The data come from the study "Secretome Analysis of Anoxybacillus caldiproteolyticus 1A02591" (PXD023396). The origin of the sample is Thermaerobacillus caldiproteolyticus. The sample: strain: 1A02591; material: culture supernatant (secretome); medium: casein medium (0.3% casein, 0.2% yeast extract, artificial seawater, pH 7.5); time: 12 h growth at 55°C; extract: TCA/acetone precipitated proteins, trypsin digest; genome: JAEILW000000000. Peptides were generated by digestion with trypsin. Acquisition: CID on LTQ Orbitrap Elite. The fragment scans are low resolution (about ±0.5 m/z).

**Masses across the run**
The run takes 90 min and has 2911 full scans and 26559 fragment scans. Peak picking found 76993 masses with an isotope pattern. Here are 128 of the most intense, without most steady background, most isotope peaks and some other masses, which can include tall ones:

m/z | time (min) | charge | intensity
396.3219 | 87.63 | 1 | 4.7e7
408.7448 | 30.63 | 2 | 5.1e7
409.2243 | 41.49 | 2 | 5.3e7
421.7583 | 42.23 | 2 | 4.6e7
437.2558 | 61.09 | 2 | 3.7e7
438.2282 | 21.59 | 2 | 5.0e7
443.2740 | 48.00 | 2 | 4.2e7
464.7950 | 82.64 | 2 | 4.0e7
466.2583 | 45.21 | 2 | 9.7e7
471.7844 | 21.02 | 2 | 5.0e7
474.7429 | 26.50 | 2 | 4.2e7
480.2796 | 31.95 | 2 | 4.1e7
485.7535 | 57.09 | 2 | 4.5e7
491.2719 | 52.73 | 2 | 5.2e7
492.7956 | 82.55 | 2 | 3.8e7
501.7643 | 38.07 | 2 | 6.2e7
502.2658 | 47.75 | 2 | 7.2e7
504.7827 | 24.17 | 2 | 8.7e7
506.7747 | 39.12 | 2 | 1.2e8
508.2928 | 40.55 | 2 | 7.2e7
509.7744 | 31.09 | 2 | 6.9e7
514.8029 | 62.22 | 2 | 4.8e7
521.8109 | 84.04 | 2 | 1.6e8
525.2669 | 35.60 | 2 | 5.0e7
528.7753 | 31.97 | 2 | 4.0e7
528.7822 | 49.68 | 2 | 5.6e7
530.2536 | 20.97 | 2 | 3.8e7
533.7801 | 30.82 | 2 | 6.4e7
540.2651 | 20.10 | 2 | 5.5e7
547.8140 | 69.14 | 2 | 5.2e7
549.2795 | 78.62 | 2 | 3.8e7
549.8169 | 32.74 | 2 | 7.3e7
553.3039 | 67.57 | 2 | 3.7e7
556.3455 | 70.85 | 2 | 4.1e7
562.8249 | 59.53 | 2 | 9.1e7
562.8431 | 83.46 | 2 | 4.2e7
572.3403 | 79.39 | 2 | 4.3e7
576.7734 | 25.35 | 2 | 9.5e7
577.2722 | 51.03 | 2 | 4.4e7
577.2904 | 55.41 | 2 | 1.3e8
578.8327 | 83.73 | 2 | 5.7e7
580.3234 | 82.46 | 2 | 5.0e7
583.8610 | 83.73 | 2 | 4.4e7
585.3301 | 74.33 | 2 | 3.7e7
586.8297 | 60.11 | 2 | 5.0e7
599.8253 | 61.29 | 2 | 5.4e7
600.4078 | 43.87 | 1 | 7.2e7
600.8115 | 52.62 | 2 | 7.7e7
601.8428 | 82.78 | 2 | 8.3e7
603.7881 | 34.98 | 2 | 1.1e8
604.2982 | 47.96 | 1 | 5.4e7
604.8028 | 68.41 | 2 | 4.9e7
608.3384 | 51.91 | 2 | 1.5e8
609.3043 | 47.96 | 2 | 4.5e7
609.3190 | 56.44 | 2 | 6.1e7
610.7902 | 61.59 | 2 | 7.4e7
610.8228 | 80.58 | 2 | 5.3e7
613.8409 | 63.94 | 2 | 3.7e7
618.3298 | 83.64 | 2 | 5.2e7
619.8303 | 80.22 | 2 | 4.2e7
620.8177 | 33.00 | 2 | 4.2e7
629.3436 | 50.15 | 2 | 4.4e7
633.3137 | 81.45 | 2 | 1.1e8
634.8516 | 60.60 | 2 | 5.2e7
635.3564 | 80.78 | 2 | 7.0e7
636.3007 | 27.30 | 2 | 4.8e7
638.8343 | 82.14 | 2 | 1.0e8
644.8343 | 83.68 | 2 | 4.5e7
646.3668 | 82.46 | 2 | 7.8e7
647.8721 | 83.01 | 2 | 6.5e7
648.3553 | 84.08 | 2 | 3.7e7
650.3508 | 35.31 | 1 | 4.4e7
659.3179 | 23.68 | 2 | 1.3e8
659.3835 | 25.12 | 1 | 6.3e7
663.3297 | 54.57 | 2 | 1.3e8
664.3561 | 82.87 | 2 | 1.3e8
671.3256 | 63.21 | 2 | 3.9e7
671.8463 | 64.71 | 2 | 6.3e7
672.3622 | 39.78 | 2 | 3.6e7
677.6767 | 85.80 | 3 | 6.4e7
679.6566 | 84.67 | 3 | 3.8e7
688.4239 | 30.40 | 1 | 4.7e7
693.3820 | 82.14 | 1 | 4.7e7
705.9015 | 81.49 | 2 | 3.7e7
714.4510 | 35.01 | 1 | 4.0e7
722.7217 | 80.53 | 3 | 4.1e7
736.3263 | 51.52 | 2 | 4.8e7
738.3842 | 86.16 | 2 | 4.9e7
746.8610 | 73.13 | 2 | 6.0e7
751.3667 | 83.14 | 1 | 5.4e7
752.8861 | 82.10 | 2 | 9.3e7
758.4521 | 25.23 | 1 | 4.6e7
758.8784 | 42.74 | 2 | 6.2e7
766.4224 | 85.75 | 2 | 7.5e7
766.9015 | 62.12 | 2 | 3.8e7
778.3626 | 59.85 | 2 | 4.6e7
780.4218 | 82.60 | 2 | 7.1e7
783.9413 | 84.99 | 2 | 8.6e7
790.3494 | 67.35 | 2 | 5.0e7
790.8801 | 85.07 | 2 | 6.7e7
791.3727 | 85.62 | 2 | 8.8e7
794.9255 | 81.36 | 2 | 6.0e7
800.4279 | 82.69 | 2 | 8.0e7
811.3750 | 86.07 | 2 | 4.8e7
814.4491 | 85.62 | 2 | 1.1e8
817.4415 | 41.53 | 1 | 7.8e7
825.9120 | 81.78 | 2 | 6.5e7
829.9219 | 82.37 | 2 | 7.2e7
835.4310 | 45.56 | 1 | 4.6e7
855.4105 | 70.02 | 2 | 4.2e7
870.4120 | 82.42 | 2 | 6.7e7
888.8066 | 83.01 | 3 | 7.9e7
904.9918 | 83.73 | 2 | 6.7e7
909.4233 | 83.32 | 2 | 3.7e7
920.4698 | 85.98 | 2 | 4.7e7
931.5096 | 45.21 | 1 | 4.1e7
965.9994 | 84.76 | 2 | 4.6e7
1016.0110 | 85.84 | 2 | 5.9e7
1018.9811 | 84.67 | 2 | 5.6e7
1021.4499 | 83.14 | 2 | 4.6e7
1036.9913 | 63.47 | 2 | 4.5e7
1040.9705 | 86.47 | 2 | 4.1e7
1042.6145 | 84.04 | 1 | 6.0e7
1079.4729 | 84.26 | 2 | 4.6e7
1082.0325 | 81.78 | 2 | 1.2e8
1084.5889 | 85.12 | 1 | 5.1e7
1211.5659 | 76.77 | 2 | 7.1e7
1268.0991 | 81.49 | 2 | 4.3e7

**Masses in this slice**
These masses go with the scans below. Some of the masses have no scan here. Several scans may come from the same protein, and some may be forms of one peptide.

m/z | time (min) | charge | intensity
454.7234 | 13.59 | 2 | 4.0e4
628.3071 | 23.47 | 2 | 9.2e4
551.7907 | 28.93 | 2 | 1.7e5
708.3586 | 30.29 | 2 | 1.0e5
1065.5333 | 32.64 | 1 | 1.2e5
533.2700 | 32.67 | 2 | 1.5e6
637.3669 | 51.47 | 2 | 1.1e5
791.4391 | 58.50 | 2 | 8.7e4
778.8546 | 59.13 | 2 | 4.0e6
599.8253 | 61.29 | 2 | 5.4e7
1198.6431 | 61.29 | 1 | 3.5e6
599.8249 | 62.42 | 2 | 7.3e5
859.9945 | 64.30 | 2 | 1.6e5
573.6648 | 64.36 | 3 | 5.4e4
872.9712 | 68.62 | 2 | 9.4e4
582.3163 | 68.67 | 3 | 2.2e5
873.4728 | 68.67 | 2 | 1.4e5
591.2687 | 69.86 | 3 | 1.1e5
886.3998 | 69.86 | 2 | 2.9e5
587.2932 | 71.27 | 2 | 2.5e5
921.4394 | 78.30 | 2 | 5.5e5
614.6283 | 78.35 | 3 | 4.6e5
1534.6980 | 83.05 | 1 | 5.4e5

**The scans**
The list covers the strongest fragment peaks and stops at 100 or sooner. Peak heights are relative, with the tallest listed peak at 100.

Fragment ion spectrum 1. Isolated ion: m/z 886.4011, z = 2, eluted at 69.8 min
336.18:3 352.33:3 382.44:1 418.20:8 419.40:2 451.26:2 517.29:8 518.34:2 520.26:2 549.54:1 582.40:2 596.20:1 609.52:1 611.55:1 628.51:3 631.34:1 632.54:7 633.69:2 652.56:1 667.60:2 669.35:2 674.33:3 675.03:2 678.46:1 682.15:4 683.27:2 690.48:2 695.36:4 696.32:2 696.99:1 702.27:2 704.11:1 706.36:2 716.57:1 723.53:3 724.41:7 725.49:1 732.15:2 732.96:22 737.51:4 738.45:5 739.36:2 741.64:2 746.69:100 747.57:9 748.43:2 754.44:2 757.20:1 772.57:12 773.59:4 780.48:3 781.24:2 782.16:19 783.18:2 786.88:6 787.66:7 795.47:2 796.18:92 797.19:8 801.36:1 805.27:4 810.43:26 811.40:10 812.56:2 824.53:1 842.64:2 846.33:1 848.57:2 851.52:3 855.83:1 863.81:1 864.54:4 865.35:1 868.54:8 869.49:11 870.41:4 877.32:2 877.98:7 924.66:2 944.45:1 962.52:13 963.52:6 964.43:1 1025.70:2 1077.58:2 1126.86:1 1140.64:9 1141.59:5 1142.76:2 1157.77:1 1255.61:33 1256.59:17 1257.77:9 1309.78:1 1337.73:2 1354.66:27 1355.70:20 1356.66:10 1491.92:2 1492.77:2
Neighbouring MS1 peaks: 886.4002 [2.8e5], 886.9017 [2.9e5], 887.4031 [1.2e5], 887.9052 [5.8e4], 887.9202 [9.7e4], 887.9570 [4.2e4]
Peptide: LDRYFDNTDDVHVY, probability 99%
Fragment ions:
418.20 → y3
517.29 → y4
518.34 → y4 isotope
632.54 → y5
633.69 → y5 isotope
695.36 → b5
696.32 → b5 isotope
746.69 → b12^2+
772.57 → y12^2+
796.18 → b13^2+
810.43 → b6
811.40 → b6 isotope
962.52 → y8
963.52 → y8 isotope
1025.70 → b8
1140.64 → b9
1141.59 → b9 isotope
1255.61 → b10
1256.59 → b10 isotope
1337.73 → b11-NH3
1354.66 → b11
1355.70 → b11 isotope

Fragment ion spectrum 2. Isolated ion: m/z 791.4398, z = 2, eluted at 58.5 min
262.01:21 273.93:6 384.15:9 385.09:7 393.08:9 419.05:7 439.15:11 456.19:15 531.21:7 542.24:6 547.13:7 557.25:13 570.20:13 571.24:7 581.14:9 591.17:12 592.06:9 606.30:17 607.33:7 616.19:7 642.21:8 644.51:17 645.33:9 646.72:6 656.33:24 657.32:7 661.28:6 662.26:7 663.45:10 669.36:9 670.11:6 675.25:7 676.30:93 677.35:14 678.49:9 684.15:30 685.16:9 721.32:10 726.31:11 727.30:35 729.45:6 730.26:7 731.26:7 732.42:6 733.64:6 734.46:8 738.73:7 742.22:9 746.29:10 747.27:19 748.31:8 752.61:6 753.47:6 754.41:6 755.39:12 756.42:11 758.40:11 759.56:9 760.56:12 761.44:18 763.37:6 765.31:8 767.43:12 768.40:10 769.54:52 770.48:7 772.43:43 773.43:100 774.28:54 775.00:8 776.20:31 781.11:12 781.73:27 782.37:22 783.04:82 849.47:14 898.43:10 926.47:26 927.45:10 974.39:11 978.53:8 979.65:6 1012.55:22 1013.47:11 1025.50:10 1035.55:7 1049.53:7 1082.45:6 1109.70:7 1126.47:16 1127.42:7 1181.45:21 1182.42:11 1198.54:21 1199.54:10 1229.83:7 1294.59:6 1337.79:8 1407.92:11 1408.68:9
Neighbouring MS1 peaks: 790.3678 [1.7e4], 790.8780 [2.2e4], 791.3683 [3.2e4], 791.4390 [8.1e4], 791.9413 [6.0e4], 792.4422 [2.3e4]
Peptide: NIRGENIEVTPALR, probability 99%
Fragment ions:
384.15 → b3
439.15 → y4-NH3
456.19 → y4
542.24 → a5
557.25 → y5
570.20 → b5
656.33 → y6
657.32 → y6 isotope
684.15 → b6
685.16 → b6 isotope
734.46 → y13^2+
782.37 → precursor-H2O^2+
898.43 → y8
926.47 → b8
927.45 → b8 isotope
1012.55 → y9
1013.47 → y9 isotope
1025.50 → b9
1126.47 → b10
1127.42 → b10 isotope
1198.54 → y11
1199.54 → y11 isotope
1294.59 → b12

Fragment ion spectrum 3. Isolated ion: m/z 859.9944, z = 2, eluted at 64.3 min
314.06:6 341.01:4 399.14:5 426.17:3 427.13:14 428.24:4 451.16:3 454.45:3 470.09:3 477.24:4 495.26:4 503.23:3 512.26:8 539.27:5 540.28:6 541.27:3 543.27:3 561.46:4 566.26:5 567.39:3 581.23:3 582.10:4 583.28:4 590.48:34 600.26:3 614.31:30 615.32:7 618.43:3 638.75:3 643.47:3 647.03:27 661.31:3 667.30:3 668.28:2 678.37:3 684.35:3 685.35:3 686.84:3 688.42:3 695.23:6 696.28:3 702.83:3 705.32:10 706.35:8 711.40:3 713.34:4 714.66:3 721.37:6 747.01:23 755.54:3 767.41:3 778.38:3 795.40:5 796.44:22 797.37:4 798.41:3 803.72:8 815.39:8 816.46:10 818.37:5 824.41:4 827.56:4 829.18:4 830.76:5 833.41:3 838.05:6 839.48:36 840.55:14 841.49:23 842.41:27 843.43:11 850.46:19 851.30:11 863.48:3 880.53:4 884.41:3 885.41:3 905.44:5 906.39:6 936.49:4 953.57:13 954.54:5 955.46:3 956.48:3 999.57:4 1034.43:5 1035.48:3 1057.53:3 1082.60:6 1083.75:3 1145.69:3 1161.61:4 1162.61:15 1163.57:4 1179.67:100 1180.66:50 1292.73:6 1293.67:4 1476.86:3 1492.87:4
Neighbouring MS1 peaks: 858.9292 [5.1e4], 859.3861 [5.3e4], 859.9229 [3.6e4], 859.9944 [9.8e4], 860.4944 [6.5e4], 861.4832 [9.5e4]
Peptide: ILAELPENPKPTIQR, probability 99%
Fragment ions:
427.13 → b4
428.24 → b4 isotope
512.26 → a5
540.28 → b5
541.27 → b5 isotope
590.48 → y10^2+
614.31 → y5
615.32 → y5 isotope
647.03 → y11^2+
747.01 → y13^2+
803.72 → y14^2+
839.48 → y7
840.55 → y7 isotope
863.48 → b8-NH3
880.53 → b8
936.49 → y8-NH3
953.57 → y8
954.54 → y8 isotope
1082.60 → y9
1083.75 → y9 isotope
1161.61 → y10-H2O
1162.61 → y10-NH3
1163.57 → y10-NH3 isotope
1179.67 → y10
1180.66 → y10 isotope
1292.73 → y11
1293.67 → y11 isotope
1492.87 → y13

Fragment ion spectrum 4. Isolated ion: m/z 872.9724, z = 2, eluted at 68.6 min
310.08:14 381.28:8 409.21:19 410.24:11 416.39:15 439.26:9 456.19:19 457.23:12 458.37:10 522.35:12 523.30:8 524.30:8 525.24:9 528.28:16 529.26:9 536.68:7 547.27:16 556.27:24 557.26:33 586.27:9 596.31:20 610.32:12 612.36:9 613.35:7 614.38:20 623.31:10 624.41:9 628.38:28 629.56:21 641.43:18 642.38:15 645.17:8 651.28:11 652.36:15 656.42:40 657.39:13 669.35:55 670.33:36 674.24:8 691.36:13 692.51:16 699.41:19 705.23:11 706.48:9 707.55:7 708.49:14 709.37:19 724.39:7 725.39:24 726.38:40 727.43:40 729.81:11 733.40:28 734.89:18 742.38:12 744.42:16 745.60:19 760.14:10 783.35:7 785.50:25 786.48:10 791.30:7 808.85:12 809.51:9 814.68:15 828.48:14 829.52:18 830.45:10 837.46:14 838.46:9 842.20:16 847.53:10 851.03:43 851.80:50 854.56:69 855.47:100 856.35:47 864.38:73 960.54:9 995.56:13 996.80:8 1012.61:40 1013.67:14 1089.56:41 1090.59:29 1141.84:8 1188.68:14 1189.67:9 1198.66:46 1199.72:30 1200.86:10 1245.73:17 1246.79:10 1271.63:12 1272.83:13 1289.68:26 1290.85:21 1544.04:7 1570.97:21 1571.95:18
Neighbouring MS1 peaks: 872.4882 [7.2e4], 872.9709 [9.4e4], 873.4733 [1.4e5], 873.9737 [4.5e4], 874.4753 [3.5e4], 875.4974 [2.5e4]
Against scan 2, this peptide measures about 163.07 Da heavier. Shared peaks include that scan's y4, y5, y6, y9 and y11. Shifted by that mass: that scan's b3 to 547.27 (b4 here), b5 to 733.40 (b6 here), b6 to 847.53 (b7 here), b8 to 1089.56 (b9 here), b9 to 1188.68 (b10 here).
Peptide: YNIRGENIEVTPALR, probability 99%
Fragment ions:
439.26 → y4-NH3
456.19 → y4
547.27 → b4
557.26 → y5
586.27 → b5-H2O
656.42 → y6
657.39 → y6 isotope
733.40 → b6
785.50 → y7
786.48 → y7 isotope
791.30 → y14^2+
829.52 → b7-H2O
847.53 → b7
864.38 → precursor-H2O^2+
960.54 → b8
995.56 → y9-NH3
1012.61 → y9
1013.67 → y9 isotope
1089.56 → b9
1090.59 → b9 isotope
1188.68 → b10
1189.67 → b10 isotope
1198.66 → y11
1199.72 → y11 isotope
1271.63 → b11-H2O
1289.68 → b11
1290.85 → b11 isotope
1570.97 → b14
1571.95 → b14 isotope

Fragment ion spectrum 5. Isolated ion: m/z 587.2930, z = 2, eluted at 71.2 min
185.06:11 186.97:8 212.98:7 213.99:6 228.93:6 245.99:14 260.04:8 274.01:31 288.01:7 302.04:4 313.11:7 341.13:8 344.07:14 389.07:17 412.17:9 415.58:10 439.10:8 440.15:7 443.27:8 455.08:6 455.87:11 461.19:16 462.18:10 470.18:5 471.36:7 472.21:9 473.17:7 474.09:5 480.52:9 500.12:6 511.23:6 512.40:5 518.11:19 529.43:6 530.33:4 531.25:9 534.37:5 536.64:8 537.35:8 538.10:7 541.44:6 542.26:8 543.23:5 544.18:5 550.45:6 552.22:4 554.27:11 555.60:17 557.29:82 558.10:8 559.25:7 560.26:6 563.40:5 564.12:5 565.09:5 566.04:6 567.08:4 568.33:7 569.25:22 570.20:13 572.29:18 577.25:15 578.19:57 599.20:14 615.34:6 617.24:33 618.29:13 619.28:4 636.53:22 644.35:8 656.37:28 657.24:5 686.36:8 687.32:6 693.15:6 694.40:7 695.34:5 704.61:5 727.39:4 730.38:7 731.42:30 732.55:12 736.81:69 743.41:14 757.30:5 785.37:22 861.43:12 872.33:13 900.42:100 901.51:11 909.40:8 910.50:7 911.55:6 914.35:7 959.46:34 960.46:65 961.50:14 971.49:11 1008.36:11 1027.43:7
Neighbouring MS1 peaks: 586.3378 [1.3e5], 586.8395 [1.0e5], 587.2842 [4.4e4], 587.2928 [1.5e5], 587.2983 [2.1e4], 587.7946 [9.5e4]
Peptide: SWDEVPAEIK, probability 99%
Fragment ions:
245.99 → a2
260.04 → y2
274.01 → b2
389.07 → b3
500.12 → b4-H2O
518.11 → b4
557.29 → y5
558.10 → y5 isotope
578.19 → precursor-H2O^2+
599.20 → b5-H2O
617.24 → b5
618.29 → b5 isotope
656.37 → y6
657.24 → y6 isotope
757.30 → a7
785.37 → y7
900.42 → y8
901.51 → y8 isotope
914.35 → b8
1027.43 → b9

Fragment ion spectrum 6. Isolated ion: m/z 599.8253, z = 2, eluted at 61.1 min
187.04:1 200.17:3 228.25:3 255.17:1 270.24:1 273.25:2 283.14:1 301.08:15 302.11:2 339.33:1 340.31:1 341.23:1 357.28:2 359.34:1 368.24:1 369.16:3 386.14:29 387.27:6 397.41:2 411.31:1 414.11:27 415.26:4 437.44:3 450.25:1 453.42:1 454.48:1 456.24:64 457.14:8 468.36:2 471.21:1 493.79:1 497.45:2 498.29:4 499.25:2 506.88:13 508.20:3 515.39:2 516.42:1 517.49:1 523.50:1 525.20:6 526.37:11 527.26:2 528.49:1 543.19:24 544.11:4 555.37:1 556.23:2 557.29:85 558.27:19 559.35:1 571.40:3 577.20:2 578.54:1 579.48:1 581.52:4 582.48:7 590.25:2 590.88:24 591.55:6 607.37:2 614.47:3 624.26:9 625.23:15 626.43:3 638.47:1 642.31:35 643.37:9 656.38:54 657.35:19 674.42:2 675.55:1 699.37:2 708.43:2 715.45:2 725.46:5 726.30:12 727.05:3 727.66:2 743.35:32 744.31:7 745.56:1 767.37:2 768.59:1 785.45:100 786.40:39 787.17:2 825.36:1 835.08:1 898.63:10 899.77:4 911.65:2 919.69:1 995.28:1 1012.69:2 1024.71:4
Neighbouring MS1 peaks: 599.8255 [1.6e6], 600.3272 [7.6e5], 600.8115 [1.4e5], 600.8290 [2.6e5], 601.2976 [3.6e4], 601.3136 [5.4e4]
Compared with scan 2, this peptide measures about 383.23 Da lighter. The peaks in common include scan 2's y4, y5, y6, y8 and y9. Shifted by that mass: that scan's b6 to 301.08 (b3 here), b8 to 543.19 (b5 here), b9 to 642.31 (b6 here), b10 to 743.35 (b7 here).
Peptide: GENIEVTPALR, probability 99%
Fragment ions:
301.08 → b3
386.14 → a4
414.11 → b4
415.26 → b4 isotope
456.24 → y4
457.14 → y4 isotope
506.88 → y9^2+
525.20 → b5-H2O
543.19 → b5
544.11 → b5 isotope
557.29 → y5
558.27 → y5 isotope
571.40 → y10^2+
590.88 → precursor-H2O^2+
624.26 → b6-H2O
625.23 → b6-NH3
642.31 → b6
643.37 → b6 isotope
656.38 → y6
657.35 → y6 isotope
725.46 → b7-H2O
726.30 → b7-NH3
743.35 → b7
744.31 → b7 isotope
785.45 → y7
786.40 → y7 isotope
898.63 → y8
899.77 → y8 isotope
1012.69 → y9

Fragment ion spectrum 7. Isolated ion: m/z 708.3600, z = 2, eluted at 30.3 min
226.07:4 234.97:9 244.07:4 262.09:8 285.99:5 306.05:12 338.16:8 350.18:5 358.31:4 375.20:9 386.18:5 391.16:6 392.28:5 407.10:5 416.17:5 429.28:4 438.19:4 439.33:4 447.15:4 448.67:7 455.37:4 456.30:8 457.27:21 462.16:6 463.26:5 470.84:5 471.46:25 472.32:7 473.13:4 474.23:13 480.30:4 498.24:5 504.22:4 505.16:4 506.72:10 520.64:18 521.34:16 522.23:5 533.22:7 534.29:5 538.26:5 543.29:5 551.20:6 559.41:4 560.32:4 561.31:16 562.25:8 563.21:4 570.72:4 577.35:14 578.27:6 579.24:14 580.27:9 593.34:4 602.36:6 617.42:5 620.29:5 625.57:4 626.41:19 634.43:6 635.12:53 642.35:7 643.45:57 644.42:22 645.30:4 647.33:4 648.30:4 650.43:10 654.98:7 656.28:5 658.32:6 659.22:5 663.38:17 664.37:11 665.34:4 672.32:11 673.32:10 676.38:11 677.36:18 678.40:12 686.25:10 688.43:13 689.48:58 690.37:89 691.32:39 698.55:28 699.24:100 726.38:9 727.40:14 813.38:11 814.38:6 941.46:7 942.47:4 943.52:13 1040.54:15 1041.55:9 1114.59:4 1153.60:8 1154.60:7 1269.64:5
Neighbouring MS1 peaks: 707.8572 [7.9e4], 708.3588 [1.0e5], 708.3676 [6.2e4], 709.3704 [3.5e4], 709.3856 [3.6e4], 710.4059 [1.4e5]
Peptide: none found

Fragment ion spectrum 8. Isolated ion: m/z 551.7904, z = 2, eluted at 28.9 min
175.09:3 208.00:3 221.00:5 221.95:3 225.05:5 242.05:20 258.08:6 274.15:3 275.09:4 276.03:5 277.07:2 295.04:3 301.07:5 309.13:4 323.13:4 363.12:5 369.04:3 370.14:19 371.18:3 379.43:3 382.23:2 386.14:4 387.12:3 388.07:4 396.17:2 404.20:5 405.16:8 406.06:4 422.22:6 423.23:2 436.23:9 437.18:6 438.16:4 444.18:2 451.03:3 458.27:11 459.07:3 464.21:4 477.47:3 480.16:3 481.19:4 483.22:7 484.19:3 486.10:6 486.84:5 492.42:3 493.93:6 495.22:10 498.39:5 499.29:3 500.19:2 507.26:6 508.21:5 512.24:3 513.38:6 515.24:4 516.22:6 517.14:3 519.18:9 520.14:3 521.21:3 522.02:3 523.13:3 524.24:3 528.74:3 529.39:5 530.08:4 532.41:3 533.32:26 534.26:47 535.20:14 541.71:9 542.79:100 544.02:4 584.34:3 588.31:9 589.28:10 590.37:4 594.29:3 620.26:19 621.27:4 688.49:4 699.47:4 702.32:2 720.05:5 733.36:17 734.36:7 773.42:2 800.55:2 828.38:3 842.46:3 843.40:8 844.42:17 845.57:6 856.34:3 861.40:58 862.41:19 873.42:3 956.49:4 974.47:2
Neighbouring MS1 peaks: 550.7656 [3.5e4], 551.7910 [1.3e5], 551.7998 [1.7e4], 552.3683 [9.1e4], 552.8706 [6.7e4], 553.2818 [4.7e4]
Peptide: LQQLTDEQK, probability 99%
Fragment ions:
225.05 → b2-NH3
242.05 → b2
258.08 → y2-NH3
275.09 → y2
370.14 → b3
371.18 → b3 isotope
386.14 → y3-H2O
404.20 → y3
483.22 → b4
484.19 → b4 isotope
495.22 → y8^2+
519.18 → y4
520.14 → y4 isotope
542.79 → precursor-H2O^2+
584.34 → b5
620.26 → y5
621.27 → y5 isotope
733.36 → y6
734.36 → y6 isotope
828.38 → b7
843.40 → y7-H2O
844.42 → y7-NH3
845.57 → y7-NH3 isotope
861.40 → y7
862.41 → y7 isotope
956.49 → b8

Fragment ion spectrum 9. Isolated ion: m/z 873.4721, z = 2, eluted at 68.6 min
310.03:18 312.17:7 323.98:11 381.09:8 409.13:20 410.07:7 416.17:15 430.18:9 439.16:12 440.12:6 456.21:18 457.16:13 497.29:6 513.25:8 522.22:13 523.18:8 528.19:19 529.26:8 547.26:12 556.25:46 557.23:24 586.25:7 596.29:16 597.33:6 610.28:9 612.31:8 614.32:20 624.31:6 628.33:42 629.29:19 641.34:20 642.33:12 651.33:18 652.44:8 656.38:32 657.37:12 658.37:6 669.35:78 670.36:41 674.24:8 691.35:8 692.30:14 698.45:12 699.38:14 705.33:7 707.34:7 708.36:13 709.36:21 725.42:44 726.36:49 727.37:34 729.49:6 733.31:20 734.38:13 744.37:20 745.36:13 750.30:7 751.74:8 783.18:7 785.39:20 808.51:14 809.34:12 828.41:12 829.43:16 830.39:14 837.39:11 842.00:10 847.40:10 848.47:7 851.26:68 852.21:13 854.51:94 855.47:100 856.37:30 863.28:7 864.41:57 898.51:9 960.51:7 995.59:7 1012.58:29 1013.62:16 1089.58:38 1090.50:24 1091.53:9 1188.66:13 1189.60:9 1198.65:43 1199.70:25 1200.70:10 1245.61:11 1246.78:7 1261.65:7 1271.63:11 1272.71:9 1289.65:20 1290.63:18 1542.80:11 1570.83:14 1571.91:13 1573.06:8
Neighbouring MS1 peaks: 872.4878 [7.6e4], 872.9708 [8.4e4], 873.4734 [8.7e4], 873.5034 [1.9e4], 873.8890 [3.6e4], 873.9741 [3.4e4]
Peptide: YNIRGENIEVTPALR with an M+1 precursor, probability 99%
Fragment ions:
456.21 → y4
547.26 → b4
586.25 → b5-H2O
656.38 → y6
657.37 → y6 isotope
705.33 → a6
725.42 → y13-H2O^2+
729.49 → b13^2+
733.31 → b6
785.39 → y7
829.43 → b7-H2O
847.40 → b7
864.41 → precursor-H2O^2+
898.51 → y8
960.51 → b8
995.59 → y9-NH3
1012.58 → y9
1013.62 → y9 isotope
1089.58 → b9
1090.50 → b9 isotope
1188.66 → b10
1189.60 → b10 isotope
1198.65 → y11
1199.70 → y11 isotope
1261.65 → a11
1271.63 → b11-H2O
1272.71 → b11-H2O isotope
1289.65 → b11
1290.63 → b11 isotope
1542.80 → a14
1570.83 → b14
1571.91 → b14 isotope

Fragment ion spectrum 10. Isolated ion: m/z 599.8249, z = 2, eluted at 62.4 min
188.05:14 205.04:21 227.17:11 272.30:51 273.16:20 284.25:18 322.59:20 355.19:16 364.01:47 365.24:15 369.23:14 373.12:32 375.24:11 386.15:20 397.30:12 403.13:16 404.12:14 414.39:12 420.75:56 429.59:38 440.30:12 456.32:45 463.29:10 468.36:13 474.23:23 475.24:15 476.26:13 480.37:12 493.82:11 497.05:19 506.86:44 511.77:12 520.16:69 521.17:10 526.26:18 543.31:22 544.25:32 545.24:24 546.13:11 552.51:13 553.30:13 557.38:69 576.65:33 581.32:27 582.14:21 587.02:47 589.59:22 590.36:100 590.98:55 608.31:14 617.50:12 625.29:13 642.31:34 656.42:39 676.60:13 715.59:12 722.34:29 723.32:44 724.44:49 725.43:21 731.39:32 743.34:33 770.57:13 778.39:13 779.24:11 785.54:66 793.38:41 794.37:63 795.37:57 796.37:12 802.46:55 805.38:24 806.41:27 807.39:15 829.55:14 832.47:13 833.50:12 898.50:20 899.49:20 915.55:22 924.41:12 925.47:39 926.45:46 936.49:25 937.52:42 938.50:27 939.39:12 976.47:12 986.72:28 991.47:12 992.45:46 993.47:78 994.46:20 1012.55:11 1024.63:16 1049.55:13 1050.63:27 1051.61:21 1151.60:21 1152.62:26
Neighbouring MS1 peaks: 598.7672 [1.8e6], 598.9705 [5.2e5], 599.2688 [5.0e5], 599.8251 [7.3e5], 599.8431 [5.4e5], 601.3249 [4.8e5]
Same precursor as scan 6. Shared peaks include that scan's b7, y4, y5, y6, y7, y8, y9 and y9^2+.
Peptide: GENIEVTPALR, probability 99%
Fragment ions:
386.15 → a4
456.32 → y4
506.86 → y9^2+
526.26 → b5-NH3
543.31 → b5
557.38 → y5
590.98 → precursor-H2O^2+
625.29 → b6-NH3
642.31 → b6
656.42 → y6
743.34 → b7
785.54 → y7
898.50 → y8
1012.55 → y9
1024.63 → b10

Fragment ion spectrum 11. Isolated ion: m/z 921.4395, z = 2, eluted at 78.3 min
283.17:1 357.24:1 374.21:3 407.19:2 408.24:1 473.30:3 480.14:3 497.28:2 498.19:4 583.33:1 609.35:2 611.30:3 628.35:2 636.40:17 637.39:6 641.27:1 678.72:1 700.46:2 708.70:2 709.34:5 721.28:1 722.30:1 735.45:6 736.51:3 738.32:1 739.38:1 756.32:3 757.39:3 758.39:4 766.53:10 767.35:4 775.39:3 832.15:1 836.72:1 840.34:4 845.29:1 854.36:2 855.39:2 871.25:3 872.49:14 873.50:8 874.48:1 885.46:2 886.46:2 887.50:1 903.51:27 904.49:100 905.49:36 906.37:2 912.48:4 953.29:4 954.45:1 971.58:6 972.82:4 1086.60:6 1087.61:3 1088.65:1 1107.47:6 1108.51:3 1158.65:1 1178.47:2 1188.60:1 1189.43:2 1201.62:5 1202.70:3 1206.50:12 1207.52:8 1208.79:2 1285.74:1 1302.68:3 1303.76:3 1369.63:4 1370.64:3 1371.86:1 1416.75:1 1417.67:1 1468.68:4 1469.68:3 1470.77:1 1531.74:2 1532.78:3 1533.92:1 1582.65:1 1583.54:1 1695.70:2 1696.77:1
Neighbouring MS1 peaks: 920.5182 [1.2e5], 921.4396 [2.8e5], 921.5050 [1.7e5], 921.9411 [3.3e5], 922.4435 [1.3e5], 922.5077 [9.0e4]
Peptide: YFDNTDDVHVYVNLK, probability 99%
Fragment ions:
374.21 → y3
473.30 → y4
636.40 → y5
637.39 → y5 isotope
735.45 → y6
736.51 → y6 isotope
756.32 → b6
757.39 → y13-H2O^2+
766.53 → y13^2+
854.36 → b7-NH3
871.25 → b7
872.49 → y7
873.50 → y7 isotope
912.48 → precursor-H2O^2+
953.29 → b8-NH3
971.58 → y8
1086.60 → y9
1087.61 → y9 isotope
1107.47 → b9
1108.51 → b9 isotope
1201.62 → y10
1202.70 → y10 isotope
1206.50 → b10
1207.52 → b10 isotope
1302.68 → y11
1303.76 → y11 isotope
1369.63 → b11
1370.64 → b11 isotope
1468.68 → b12
1469.68 → b12 isotope
1582.65 → b13
1583.54 → b13 isotope
1695.70 → b14
1696.77 → b14 isotope

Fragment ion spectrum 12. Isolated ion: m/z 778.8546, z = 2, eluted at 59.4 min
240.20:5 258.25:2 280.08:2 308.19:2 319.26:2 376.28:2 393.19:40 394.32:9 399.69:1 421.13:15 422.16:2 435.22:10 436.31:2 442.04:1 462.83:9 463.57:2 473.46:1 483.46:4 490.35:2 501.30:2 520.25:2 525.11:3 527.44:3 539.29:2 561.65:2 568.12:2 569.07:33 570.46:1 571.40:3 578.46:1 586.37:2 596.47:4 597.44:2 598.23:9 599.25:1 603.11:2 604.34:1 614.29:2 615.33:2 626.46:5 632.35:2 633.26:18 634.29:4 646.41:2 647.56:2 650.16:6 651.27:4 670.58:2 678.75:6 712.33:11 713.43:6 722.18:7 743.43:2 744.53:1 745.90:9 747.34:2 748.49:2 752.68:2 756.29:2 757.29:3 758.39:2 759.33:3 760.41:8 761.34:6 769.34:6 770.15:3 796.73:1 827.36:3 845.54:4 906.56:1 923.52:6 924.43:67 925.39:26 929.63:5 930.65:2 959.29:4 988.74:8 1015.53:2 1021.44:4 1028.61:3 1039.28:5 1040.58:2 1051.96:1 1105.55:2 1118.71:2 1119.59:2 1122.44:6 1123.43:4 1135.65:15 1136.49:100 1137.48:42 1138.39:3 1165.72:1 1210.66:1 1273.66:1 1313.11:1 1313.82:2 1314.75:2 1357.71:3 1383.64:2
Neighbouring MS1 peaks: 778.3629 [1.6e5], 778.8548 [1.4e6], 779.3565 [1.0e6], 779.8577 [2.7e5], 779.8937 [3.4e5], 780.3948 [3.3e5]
Peptide: unknown

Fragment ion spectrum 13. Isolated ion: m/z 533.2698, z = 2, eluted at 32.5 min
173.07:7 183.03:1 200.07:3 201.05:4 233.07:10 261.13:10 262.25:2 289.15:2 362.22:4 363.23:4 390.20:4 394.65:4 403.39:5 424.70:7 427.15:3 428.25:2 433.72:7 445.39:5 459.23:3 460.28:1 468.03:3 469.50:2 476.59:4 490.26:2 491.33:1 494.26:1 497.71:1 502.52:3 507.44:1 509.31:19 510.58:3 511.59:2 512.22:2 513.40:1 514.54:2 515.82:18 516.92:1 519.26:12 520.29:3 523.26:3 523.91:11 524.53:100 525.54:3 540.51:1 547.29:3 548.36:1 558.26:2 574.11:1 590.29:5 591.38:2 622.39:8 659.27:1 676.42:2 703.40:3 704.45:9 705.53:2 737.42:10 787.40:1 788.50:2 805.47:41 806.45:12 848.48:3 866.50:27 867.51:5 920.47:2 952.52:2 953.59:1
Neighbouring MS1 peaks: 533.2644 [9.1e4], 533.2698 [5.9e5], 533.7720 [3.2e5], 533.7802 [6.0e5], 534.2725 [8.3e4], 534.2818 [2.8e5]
Peptide: IFTNAETNR, probability 99%
Fragment ions:
233.07 → a2
261.13 → b2
289.15 → y2
362.22 → b3
390.20 → y3
403.39 → y7^2+
459.23 → b4-NH3
519.26 → y4
520.29 → y4 isotope
524.53 → precursor-H2O^2+
547.29 → b5
548.36 → b5 isotope
590.29 → y5
591.38 → y5 isotope
704.45 → y6
705.53 → y6 isotope
805.47 → y7
806.45 → y7 isotope

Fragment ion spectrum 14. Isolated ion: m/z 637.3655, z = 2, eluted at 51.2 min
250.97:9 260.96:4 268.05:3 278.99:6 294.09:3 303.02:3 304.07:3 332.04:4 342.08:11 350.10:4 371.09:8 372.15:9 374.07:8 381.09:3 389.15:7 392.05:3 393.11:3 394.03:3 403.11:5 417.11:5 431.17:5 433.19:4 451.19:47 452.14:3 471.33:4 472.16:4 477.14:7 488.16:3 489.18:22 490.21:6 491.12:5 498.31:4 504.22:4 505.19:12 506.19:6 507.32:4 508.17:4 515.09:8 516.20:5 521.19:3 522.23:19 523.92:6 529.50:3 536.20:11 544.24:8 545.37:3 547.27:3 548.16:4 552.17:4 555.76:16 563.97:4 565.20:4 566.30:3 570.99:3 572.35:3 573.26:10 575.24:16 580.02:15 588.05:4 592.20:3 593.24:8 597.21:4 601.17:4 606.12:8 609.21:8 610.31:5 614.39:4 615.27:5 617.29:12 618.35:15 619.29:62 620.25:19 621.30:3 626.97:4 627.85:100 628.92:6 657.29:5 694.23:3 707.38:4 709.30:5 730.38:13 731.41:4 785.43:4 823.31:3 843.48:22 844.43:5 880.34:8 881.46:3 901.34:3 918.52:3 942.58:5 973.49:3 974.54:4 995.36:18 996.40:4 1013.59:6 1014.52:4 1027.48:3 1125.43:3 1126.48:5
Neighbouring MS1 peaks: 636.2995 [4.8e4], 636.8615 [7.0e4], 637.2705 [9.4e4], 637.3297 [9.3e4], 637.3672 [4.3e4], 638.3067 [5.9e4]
Peptide: YPAVILKGEGAR, probability 99%
Fragment ions:
260.96 → b2
303.02 → y3
304.07 → a3
332.04 → b3
431.17 → b4
489.18 → y5
490.21 → y5 isotope
544.24 → b5
545.37 → b5 isotope
555.76 → y11^2+
617.29 → y6
657.29 → b6
730.38 → y7
731.41 → y7 isotope
785.43 → b7
843.48 → y8
844.43 → y8 isotope
942.58 → y9
1013.59 → y10
1014.52 → y10 isotope

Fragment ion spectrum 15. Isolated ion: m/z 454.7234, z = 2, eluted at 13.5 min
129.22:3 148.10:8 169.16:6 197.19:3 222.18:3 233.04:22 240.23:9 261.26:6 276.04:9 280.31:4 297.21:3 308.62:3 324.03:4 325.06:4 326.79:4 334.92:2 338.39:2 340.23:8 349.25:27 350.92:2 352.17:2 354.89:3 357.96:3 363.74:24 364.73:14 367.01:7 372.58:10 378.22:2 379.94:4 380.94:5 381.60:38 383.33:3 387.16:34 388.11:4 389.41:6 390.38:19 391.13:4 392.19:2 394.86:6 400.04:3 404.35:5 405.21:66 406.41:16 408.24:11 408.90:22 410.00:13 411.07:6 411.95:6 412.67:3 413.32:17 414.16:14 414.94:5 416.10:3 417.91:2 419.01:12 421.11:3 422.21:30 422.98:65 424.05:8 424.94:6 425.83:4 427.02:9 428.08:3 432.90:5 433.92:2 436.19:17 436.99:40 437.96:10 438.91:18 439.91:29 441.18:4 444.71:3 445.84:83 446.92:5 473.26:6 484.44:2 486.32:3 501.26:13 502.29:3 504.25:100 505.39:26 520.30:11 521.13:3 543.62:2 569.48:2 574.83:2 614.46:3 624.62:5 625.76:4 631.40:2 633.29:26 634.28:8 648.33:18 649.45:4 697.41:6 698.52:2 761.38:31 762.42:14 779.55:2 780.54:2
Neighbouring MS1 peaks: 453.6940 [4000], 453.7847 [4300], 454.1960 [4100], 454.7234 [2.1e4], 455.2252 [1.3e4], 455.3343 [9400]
Peptide: M(+15.99)KEDLEK, probability 80%
Fragment ions:
276.04 → b2 or y2
381.60 → y6^2+ or b6^2+
387.16 → b3-H2O
405.21 → b3
445.84 → precursor-H2O^2+
504.25 → y4
505.39 → y4 isotope
520.30 → b4
521.13 → b4 isotope
633.29 → y5 or b5
761.38 → y6

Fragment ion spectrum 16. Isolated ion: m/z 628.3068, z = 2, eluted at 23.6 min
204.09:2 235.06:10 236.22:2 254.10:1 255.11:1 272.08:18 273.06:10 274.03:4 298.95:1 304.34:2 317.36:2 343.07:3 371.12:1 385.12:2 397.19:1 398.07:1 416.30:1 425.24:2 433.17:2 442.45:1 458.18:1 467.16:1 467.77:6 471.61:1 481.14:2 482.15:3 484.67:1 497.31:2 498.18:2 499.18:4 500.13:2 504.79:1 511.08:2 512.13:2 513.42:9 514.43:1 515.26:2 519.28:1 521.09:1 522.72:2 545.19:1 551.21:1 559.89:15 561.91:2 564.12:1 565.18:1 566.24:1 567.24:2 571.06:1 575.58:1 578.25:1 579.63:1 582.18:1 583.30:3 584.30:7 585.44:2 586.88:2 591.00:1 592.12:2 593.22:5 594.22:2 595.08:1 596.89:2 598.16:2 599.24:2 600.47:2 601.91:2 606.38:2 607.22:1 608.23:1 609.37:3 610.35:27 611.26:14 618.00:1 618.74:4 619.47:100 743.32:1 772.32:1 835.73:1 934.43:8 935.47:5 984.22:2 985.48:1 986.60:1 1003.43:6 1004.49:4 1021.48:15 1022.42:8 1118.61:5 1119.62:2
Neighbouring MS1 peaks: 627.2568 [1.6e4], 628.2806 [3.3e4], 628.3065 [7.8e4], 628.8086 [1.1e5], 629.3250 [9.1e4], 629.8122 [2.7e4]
Peptide: HPSPQFEGQTK, probability 98%
Fragment ions:
235.06 → b2
467.77 → y8^2+
559.89 → y10^2+
619.47 → precursor-H2O^2+
934.43 → y8
935.47 → y8 isotope
1003.43 → y9-H2O
1021.48 → y9
1022.42 → y9 isotope
1118.61 → y10
1119.62 → y10 isotope

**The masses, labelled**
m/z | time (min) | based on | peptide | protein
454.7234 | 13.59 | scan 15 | M(+15.99)KEDLEK (uncertain) | Fe-S cluster assembly protein SufB (A0A7V9Z7T6), if the peptide is right
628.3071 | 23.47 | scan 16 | HPSPQFEGQTK | gyrB
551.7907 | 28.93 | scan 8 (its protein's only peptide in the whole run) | LQQLTDEQK | 5-formyltetrahydrofolate cyclo-ligase (A0A7V9Z3S0) (rests on one peptide)
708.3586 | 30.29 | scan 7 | unassigned | -
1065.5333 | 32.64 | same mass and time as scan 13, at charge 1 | IFTNAETNR | hpf
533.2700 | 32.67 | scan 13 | IFTNAETNR | hpf
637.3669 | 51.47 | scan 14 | YPAVILKGEGAR | Fe-S cluster assembly protein SufB (A0A7V9Z7T6)
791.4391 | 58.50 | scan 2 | NIRGENIEVTPALR | hpf
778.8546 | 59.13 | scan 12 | unassigned | -
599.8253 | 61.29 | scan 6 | GENIEVTPALR | hpf
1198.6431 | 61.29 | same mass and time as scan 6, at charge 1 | GENIEVTPALR | hpf
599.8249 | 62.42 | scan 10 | GENIEVTPALR | hpf
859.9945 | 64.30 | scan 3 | ILAELPENPKPTIQR | gyrB
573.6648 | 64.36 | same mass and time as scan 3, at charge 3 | ILAELPENPKPTIQR | gyrB
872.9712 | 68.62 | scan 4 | YNIRGENIEVTPALR | hpf
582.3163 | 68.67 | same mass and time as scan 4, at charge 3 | YNIRGENIEVTPALR | hpf
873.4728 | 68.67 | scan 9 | YNIRGENIEVTPALR with an M+1 precursor | hpf
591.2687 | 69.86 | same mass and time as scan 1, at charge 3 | LDRYFDNTDDVHVY | hpf
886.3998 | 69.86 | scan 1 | LDRYFDNTDDVHVY | hpf
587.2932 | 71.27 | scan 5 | SWDEVPAEIK | Fe-S cluster assembly protein SufB (A0A7V9Z7T6)
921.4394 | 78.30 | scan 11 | YFDNTDDVHVYVNLK | hpf
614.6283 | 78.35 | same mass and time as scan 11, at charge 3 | YFDNTDDVHVYVNLK | hpf
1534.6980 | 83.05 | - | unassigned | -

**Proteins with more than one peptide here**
- Scans 1, 2, 4, 6, 9, 10, 11 and 13: 6 peptides of Ribosome hibernation promoting factor (hpf, A0A7V9Z5W7, Thermaerobacillus caldiproteolyticus). These scans cover residues 3-17, 27-44 and 156-164 of its 182 residues.
- Scans 3 and 16: 2 peptides of DNA gyrase subunit B (gyrB, A0A7W0BX93, Thermaerobacillus caldiproteolyticus). These scans cover residues 335-345 and 562-576 of its 642 residues.
- Scans 5 and 14: 2 peptides of Fe-S cluster assembly protein SufB (HNR31_002442, A0A7V9Z7T6, Thermaerobacillus caldiproteolyticus). These scans cover residues 91-100 and 299-310 of its 465 residues. Scan 15 may belong here too.